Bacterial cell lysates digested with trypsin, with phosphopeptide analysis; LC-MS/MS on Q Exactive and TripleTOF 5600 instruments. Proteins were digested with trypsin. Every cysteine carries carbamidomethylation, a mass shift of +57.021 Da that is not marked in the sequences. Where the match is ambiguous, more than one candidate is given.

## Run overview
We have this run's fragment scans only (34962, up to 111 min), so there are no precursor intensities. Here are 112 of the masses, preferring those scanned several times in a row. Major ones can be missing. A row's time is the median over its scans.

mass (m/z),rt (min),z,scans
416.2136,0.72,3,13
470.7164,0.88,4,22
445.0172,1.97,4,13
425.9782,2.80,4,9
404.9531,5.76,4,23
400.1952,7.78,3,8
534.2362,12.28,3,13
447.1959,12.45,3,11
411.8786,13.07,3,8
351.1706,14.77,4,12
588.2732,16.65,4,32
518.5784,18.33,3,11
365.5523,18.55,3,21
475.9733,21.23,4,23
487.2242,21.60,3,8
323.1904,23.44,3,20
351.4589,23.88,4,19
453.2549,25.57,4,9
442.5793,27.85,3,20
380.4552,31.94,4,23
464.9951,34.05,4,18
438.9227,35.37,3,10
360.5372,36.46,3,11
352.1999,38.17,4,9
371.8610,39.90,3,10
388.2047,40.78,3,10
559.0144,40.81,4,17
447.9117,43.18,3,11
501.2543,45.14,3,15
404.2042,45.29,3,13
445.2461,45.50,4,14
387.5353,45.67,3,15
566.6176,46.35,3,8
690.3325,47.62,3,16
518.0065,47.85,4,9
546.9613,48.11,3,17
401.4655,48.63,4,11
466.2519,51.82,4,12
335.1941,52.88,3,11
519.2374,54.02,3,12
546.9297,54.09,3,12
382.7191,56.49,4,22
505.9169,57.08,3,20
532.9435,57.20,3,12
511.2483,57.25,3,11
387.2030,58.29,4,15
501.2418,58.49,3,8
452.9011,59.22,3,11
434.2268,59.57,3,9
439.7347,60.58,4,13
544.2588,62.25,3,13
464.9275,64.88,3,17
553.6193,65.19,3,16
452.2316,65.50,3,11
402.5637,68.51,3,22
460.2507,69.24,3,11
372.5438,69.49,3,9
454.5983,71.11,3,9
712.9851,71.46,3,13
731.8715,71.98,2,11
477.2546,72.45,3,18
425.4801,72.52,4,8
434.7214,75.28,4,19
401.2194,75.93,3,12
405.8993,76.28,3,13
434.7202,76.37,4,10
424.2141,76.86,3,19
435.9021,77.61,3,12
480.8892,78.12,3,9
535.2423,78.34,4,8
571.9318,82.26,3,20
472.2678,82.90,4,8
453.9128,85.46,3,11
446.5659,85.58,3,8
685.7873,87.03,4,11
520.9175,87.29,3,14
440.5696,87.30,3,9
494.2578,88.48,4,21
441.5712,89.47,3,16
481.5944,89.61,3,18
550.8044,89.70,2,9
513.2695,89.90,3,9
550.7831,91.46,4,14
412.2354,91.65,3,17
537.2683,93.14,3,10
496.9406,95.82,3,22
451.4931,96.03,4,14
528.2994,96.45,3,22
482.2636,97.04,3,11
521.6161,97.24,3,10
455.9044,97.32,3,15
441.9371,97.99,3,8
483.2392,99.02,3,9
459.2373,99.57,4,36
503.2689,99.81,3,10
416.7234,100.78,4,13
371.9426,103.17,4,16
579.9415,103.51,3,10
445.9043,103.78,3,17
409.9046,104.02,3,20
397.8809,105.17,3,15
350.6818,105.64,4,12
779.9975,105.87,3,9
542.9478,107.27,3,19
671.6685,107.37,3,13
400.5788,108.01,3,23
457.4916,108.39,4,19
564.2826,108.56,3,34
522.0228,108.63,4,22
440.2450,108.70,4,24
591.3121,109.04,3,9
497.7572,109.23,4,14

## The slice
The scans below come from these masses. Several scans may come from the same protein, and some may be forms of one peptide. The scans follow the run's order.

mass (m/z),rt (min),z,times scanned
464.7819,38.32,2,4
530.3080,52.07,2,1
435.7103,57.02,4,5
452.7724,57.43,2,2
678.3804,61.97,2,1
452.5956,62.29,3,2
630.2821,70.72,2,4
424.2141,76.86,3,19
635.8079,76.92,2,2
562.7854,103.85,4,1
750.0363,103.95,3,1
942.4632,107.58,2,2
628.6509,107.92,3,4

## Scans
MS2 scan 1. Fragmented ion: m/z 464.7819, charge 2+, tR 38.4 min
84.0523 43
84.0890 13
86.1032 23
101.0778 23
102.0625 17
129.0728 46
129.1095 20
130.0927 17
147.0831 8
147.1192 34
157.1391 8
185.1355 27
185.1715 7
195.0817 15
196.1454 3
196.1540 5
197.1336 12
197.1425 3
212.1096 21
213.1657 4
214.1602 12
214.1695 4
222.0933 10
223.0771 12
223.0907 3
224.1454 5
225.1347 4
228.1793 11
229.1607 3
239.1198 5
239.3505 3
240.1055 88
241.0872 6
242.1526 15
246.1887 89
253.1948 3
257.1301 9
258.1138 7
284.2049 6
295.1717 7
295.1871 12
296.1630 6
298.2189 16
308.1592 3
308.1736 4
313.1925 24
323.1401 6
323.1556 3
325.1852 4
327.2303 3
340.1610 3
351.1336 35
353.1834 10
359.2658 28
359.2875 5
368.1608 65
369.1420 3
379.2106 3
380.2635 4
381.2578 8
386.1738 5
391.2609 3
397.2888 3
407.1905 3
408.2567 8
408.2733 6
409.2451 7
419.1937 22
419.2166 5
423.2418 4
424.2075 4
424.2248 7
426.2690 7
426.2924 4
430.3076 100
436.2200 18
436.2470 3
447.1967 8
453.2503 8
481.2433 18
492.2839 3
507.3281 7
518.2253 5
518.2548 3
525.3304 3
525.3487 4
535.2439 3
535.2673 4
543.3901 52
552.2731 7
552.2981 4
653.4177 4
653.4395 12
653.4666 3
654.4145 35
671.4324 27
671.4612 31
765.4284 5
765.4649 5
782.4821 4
Candidates, best first:
  EQQIAIVK - firm
From: Aliphatic amidase (amiE, O25067)
Peak labels: {"y4": 430.31, "b3-H2O": 368.16, "y5": 543.39, "y6-NH3": 654.41, "y3": 359.27, "y6": 671.43, "b4-H2O": 481.24, "b5-H2O": 552.27, "b2": 258.11, "b2-NH3": 241.09, "b3": 386.17, "b7-NH3": 765.43, "y7-NH3": 782.48, "b3-NH3": 369.14, "y2-NH3": 229.16}

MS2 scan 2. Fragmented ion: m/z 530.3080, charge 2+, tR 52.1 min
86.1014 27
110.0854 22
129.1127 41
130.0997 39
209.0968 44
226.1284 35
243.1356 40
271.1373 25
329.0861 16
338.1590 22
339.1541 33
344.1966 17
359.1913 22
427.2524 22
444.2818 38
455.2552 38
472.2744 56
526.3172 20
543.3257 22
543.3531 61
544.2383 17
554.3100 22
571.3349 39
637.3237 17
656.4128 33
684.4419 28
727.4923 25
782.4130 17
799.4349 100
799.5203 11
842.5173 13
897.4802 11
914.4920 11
Candidates, best first:
  RMAIVLDNK - good
From: Protein translocase subunit SecD (secD, O26074)
Peak labels: {"b7": 799.43, "b4": 472.27, "a1": 129.11, "b5": 571.33, "b3": 359.19, "b5-NH3": 554.31, "b7-NH3": 782.41}

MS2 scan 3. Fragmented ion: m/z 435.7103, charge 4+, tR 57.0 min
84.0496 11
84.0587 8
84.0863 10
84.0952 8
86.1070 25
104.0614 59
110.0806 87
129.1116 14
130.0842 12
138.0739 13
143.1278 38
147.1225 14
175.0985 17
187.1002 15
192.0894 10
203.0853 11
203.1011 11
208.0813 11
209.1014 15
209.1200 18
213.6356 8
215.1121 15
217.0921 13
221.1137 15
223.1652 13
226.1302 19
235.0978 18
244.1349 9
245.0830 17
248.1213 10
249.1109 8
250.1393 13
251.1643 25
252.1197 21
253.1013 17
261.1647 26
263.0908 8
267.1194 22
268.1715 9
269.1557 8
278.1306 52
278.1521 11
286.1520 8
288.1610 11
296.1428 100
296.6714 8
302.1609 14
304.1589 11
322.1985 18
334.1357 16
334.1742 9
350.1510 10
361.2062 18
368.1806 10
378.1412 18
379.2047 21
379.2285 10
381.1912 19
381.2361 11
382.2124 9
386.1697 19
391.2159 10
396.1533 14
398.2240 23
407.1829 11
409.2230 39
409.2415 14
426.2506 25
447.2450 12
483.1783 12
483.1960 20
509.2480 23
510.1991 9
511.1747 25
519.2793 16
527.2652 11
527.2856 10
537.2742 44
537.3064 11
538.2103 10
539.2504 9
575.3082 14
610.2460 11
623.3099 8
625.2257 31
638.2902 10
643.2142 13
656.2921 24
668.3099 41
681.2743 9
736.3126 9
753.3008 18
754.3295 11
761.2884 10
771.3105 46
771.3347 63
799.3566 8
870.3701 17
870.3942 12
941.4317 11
Candidates, best first:
  SAHLQMMAVDEEHNK - firm
From: Protein translocase subunit SecD (secD, O26074)
Peak labels: {"y6": 771.33, "b5": 537.27, "b6": 668.31, "b4": 409.22, "y5": 656.29, "y4-H2O": 509.25, "y3-NH3": 381.19, "y6++": 386.17, "y1-NH3": 130.08, "b8": 870.39, "y4": 527.27, "y8": 941.43, "b4-H2O": 391.22, "y5-H2O": 638.29, "b7": 799.36}

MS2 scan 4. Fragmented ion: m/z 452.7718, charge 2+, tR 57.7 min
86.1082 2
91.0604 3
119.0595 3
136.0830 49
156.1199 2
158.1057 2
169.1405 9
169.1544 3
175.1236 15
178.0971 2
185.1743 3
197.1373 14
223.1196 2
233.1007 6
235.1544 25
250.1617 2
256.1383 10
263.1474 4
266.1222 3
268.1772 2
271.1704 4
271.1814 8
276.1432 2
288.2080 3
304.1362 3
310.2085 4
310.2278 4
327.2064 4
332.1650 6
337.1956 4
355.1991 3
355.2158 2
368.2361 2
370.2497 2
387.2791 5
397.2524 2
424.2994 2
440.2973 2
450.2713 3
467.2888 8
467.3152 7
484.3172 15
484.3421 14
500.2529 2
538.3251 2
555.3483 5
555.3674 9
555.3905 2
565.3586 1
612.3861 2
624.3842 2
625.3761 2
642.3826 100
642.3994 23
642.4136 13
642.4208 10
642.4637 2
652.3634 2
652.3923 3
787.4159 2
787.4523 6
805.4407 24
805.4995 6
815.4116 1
Candidates, best first:
  VYSAPVIR - firm
From: Protein translocase subunit SecD (secD, O26074)
Peak labels: {"y7": 805.44, "y6": 642.40, "y4": 484.32, "y1": 175.12, "y5": 555.37, "y4-NH3": 467.29, "y2-NH3": 271.18, "b3-H2O": 332.17, "y7-H2O": 787.45, "y3": 387.28, "y2": 288.21, "internal SAPV": 355.20, "b5-H2O": 500.25, "y5-NH3": 538.33, "y3-NH3": 370.25, "y6-H2O": 624.38, "y6-NH3": 625.38}

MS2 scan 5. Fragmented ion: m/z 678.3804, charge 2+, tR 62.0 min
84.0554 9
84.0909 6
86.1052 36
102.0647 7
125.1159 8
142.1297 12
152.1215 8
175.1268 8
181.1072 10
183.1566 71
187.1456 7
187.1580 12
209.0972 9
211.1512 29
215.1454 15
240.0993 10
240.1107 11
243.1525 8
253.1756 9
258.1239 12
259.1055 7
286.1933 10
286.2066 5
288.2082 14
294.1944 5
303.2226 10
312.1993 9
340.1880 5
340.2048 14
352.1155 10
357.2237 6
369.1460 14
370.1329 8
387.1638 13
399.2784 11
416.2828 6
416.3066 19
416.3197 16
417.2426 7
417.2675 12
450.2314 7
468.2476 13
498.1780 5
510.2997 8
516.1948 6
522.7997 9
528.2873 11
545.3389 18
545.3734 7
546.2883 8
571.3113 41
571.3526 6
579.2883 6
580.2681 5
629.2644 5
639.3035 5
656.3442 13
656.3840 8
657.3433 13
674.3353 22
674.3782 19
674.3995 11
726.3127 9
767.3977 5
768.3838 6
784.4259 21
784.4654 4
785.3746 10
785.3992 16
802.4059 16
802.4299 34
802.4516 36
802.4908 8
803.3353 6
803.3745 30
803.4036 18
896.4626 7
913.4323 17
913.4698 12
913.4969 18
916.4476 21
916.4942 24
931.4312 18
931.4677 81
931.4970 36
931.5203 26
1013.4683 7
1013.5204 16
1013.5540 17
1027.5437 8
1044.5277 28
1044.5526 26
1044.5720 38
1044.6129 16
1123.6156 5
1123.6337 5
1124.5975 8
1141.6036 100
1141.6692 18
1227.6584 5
Candidates, best first:
  LTPLEQEELRK - firm
From: Protein translocase subunit SecD (secD, O26074)
Peak labels: {"y9": 1141.60, "y9++": 571.31, "y8": 1044.57, "y6": 802.45, "y7": 931.50, "y6-H2O": 784.43, "y5": 674.38, "y4": 545.34, "internal PLEQ": 468.25, "y7-H2O": 913.47, "y3-NH3": 399.28, "y8-NH3": 1027.54, "y9-NH3": 1124.60, "y5-H2O": 656.38, "a2": 187.15, "internal EQEE": 516.19, "y9-H2O": 1123.62, "internal PLE": 340.19}

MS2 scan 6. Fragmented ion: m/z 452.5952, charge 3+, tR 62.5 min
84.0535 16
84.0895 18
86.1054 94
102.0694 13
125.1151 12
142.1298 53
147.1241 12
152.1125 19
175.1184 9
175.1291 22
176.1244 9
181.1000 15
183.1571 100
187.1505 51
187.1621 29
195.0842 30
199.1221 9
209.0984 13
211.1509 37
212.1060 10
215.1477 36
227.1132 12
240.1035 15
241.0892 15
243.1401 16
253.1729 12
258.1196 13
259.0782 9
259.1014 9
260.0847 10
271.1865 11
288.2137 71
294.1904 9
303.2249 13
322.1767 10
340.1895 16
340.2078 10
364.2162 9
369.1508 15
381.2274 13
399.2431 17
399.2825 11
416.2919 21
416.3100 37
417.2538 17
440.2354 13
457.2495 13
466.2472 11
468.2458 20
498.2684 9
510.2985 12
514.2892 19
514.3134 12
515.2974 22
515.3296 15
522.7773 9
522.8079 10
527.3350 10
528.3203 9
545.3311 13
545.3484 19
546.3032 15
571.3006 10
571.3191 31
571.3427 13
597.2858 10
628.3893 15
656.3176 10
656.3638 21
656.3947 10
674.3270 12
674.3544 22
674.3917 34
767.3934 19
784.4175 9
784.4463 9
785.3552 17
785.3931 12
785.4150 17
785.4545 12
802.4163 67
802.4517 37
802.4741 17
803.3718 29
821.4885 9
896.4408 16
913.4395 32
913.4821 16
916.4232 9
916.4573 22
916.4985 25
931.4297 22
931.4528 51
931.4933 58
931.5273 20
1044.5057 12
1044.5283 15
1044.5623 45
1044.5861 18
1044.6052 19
Same neutral mass as scan 5, at another charge and at about the same time. Recurring here: scan 5's y4, y5, y6, y7, y8 and y9++.
Candidates, best first:
  LTPLEQEELRK - firm
From: Protein translocase subunit SecD (secD, O26074)
Peak labels: {"y7": 931.49, "y8": 1044.56, "y3": 416.31, "y6": 802.45, "y5": 674.39, "y9++": 571.32, "y2++": 152.11, "y8-NH3++": 514.29, "y4": 545.35, "y6-NH3": 785.42, "y7-H2O": 913.48, "y7-H2O++": 457.25, "y7++": 466.25, "y3-NH3": 399.28, "y4-H2O": 527.34, "y4-NH3": 528.32, "y6-H2O": 784.45}

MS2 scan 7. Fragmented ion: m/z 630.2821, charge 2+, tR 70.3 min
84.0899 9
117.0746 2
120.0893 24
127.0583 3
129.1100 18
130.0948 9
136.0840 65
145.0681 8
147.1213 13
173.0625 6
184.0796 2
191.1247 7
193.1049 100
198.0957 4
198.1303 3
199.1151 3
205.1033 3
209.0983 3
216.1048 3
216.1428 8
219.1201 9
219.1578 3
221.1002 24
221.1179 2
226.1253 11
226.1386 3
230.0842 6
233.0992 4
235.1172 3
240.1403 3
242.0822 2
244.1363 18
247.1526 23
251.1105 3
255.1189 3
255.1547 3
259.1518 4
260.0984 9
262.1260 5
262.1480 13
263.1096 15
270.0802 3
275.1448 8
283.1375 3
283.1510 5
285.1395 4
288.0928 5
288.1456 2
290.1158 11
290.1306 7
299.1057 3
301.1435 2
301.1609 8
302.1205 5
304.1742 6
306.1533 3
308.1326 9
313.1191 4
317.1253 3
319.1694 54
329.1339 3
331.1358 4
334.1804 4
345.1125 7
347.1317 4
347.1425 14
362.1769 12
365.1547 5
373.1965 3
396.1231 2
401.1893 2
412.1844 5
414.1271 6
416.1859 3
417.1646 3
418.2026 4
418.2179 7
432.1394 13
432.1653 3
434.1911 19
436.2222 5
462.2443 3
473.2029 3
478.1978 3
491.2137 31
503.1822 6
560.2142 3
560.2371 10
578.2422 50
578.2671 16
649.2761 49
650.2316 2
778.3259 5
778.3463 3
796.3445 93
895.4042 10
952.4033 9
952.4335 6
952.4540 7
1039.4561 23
Candidates, best first:
  GYSGVFASGDGDK - firm
From: Aliphatic amidase (amiE, O25067)
Peak labels: {"y8": 796.34, "y6": 578.24, "y7": 649.28, "y5": 491.21, "y11": 1039.46, "y4": 434.19, "b3-H2O": 290.12, "y9": 895.40, "y6-H2O": 560.24, "y10": 952.43, "b4-H2O": 347.13, "y5-H2O": 473.20, "y4-NH3": 417.16, "y8-H2O": 778.35}

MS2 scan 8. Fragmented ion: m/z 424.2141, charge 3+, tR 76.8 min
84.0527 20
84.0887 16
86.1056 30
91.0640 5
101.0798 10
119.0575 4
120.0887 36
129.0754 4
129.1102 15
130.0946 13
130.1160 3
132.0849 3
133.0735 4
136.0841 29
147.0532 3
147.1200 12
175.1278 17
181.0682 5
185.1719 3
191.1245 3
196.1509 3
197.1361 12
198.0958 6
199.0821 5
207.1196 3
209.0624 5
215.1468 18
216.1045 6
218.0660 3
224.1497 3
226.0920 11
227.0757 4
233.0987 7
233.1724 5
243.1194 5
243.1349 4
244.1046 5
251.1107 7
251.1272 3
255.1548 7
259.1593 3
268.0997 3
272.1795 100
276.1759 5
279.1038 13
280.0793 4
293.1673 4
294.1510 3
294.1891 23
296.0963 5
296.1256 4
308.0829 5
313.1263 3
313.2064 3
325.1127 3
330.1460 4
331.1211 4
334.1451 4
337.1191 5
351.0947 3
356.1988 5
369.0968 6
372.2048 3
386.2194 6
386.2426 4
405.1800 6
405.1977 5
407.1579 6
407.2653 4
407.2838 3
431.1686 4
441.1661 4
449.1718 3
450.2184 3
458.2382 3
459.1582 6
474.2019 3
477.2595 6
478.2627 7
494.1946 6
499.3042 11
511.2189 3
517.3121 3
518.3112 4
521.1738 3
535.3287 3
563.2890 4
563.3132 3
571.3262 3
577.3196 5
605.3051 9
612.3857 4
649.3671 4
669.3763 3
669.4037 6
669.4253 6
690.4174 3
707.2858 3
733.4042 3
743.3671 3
Candidates, best first:
  YDQSQNQLFK - good
From: Aliphatic amidase (amiE, O25067)
Peak labels: {"b4": 494.19, "b3": 407.16, "y5": 649.37, "y3": 407.27, "y4-H2O": 517.31, "y4": 535.33}

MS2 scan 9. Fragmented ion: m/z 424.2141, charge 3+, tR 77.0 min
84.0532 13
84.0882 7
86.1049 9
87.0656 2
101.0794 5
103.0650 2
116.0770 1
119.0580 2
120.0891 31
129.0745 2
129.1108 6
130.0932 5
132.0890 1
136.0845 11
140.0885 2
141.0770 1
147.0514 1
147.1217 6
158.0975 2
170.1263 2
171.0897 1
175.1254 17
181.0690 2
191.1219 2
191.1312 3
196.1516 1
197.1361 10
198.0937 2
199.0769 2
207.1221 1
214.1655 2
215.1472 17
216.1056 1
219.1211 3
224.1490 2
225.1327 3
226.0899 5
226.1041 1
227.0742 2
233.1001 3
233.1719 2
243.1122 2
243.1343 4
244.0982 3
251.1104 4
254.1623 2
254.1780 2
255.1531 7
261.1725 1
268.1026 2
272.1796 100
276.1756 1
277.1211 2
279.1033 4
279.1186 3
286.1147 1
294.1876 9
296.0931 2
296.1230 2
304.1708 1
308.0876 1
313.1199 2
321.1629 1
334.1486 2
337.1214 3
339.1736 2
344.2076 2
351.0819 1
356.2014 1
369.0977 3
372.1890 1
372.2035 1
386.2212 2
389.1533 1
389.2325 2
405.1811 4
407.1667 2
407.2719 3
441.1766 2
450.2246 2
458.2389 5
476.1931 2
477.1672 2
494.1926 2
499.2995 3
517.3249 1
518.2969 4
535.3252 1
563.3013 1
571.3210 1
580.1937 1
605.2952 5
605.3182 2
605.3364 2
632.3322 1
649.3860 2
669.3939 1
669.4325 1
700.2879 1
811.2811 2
Same precursor as scan 8 and at about the same time. Recurring here: scan 8's b4, y3 and y4.
Candidates, best first:
  YDQSQNQLFK - good
From: Aliphatic amidase (amiE, O25067)
Peak labels: {"y4-NH3": 518.30, "y3": 407.27, "b4": 494.19, "b4-NH3": 477.17, "b3-H2O": 389.15, "y4": 535.33, "y5-NH3": 632.33}

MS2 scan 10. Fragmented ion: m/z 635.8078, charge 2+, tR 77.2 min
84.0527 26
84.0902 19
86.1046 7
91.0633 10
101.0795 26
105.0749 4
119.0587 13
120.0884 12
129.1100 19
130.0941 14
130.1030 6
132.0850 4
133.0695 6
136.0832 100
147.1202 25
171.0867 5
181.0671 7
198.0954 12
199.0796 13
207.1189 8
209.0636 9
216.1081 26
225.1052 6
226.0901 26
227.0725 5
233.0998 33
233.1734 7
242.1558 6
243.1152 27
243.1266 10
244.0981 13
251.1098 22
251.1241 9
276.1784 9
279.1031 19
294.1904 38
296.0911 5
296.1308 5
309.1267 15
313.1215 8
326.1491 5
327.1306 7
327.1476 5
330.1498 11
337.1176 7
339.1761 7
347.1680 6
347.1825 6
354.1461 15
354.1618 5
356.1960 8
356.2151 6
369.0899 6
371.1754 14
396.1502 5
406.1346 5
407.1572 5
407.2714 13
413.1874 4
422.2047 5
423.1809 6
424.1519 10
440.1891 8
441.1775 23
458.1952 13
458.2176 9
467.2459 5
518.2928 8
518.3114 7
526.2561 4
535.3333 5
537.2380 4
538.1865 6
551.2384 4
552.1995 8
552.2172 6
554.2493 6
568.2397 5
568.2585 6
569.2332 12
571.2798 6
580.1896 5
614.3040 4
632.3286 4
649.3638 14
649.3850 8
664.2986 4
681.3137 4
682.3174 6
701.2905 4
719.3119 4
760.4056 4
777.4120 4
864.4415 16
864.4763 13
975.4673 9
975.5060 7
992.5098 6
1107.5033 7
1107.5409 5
Same neutral mass as scan 8, at another charge and at about the same time. Recurring here: scan 8's b3, y3, y4 and y5.
Candidates, best first:
  YDQSQNQLFK - good
From: Aliphatic amidase (amiE, O25067)
Peak labels: {"b2": 279.10, "y7": 864.44, "y5": 649.36, "y3": 407.27, "y4-NH3": 518.29, "y8-NH3": 975.51, "y8": 992.51, "b3": 407.16, "y4": 535.33, "y9": 1107.54, "y5-NH3": 632.33, "y6-NH3": 760.41, "y6": 777.41}

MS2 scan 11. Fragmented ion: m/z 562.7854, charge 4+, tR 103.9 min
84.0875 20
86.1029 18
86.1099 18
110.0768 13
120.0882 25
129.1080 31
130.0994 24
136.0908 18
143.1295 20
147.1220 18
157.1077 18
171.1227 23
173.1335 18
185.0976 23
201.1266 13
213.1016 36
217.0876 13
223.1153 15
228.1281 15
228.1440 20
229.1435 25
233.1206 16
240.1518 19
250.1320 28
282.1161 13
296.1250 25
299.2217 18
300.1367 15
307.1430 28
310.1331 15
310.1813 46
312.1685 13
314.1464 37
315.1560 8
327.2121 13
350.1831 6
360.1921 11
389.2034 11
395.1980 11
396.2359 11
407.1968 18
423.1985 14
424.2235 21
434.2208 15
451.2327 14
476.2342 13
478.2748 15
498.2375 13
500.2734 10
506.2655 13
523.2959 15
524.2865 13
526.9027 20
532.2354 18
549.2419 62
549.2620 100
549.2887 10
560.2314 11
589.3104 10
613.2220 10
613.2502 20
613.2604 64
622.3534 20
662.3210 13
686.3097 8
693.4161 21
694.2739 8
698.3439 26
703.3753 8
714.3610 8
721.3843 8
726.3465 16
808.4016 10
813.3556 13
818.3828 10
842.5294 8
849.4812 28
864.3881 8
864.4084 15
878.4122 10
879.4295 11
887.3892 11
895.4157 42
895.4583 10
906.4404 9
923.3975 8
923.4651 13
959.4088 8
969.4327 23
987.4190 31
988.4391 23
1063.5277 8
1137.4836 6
Candidates, best first:
  M(ox)RHGDISSSPDTVGVAVVNYK - good
From: Aliphatic amidase (amiE, O25067)
Peak labels: {"y2": 310.18, "b9": 987.42, "y8": 849.48, "a6": 698.34, "b9-H2O": 969.43, "y3": 424.22, "b5": 613.25, "y5": 622.35, "y3-NH3": 407.20, "b6": 726.35, "y4": 523.30, "b3-H2O": 423.20, "y4-NH3": 506.27, "b7": 813.36, "y18-H2O++": 895.46}

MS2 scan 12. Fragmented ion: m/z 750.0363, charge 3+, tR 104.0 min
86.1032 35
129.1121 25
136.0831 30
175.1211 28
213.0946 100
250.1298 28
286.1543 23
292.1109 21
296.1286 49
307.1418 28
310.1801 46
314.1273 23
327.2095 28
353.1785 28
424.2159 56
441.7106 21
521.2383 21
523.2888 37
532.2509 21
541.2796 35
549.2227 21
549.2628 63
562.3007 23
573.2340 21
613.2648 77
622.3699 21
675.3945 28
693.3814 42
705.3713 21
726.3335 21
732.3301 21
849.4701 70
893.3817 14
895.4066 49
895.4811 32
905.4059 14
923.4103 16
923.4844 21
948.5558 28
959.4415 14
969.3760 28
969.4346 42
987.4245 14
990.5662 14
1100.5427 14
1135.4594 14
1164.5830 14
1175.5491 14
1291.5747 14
The same neutral mass as scan 11, in a different charge state and at about the same time. Recurring here: scan 11's b6, b9, y2, y3, y4 and y8.
Candidates, best first:
  M(ox)RHGDISSSPDTVGVAVVNYK - good
From: Aliphatic amidase (amiE, O25067)
Peak labels: {"y8": 849.47, "y3": 424.22, "y2": 310.18, "y6": 693.38, "b9-H2O": 969.43, "y4": 523.29, "y9": 948.56, "imm R": 129.11, "b6": 726.33, "b9": 987.42}

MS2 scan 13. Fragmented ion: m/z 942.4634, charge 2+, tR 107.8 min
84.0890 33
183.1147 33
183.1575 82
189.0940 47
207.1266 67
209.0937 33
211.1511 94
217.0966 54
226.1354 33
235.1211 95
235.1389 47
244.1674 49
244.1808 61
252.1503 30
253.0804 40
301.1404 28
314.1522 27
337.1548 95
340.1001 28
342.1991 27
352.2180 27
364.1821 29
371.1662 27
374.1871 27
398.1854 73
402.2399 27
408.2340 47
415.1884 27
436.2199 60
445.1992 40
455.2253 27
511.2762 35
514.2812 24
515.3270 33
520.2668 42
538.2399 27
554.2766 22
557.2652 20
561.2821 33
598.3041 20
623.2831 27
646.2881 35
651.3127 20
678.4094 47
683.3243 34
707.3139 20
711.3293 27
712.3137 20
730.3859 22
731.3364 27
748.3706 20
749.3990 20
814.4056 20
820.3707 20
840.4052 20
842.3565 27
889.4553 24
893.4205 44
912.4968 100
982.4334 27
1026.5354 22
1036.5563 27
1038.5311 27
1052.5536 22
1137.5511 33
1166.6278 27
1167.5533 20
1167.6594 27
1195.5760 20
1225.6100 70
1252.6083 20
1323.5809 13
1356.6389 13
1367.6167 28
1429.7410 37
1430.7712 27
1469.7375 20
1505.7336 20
Candidates, best first:
  TDTPIMAQNPHYISAPK - good
From: NADH-quinone oxidoreductase subunit D (nuoD, A0A0J8JSC8)
Peak labels: {"y8": 912.50, "y11": 1225.61, "y2": 244.17, "y10-NH3": 1137.55, "y5": 515.33, "b4": 415.19, "y4": 402.24, "y9": 1026.54, "b8-H2O": 840.41, "y13": 1469.74}

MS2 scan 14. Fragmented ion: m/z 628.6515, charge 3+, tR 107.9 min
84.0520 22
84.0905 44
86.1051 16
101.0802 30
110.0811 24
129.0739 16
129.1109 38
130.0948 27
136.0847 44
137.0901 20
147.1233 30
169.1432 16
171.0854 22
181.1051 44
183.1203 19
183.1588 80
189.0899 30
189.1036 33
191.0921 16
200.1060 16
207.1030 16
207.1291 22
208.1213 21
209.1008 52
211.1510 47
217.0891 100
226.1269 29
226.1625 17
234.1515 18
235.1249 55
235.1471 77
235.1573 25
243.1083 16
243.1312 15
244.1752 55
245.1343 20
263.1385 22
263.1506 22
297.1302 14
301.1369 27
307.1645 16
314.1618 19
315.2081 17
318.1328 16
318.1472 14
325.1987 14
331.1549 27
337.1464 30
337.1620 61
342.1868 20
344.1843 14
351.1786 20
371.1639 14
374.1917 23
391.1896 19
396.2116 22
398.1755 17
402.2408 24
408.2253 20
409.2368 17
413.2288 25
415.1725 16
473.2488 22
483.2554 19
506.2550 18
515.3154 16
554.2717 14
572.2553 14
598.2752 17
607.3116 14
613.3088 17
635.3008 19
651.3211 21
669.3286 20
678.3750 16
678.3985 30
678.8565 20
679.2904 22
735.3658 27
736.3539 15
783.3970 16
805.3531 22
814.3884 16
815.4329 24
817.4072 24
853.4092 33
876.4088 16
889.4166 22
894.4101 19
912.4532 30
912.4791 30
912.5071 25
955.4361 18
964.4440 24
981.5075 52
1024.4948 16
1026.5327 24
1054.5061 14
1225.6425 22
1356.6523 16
Same neutral mass as scan 13, at another charge and at about the same time. The peaks in common include scan 13's y4, y5, y8 and y9.
Candidates, best first:
  TDTPIMAQNPHYISAPK - good
From: NADH-quinone oxidoreductase subunit D (nuoD, A0A0J8JSC8)
Peak labels: {"a2": 189.09, "y8": 912.51, "y9": 1026.53, "y4": 402.24, "y7": 815.43, "y11": 1225.64, "y7++": 408.23, "b9-NH3": 955.44, "y11++": 613.31, "y3": 315.21, "b3": 318.13, "y5": 515.32, "y6": 678.38, "y12": 1356.65}

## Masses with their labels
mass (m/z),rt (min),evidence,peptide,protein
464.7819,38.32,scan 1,EQQIAIVK,amiE
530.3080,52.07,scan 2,RMAIVLDNK,secD
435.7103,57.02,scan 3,SAHLQMMAVDEEHNK,secD
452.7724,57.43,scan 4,VYSAPVIR,secD
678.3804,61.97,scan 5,LTPLEQEELRK,secD
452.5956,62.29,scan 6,LTPLEQEELRK,secD
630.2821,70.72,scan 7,GYSGVFASGDGDK,amiE
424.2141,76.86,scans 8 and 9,YDQSQNQLFK,amiE
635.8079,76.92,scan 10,YDQSQNQLFK,amiE
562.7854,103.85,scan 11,M(ox)RHGDISSSPDTVGVAVVNYK,amiE
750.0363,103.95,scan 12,M(ox)RHGDISSSPDTVGVAVVNYK,amiE
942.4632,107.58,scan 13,TDTPIMAQNPHYISAPK,nuoD
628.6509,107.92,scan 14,TDTPIMAQNPHYISAPK,nuoD

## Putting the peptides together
- Scans 1, 7, 8, 9, 10, 11 and 12: 4 peptides of Aliphatic amidase (amiE, O25067). These scans cover residues 1-21, 197-204, 268-277 and 282-294 of its 339 residues.
- Scans 2, 3, 4, 5 and 6: 4 peptides of Protein translocase subunit SecD (secD, O26074). These scans cover residues 127-137, 192-206 and 284-300 of its 525 residues.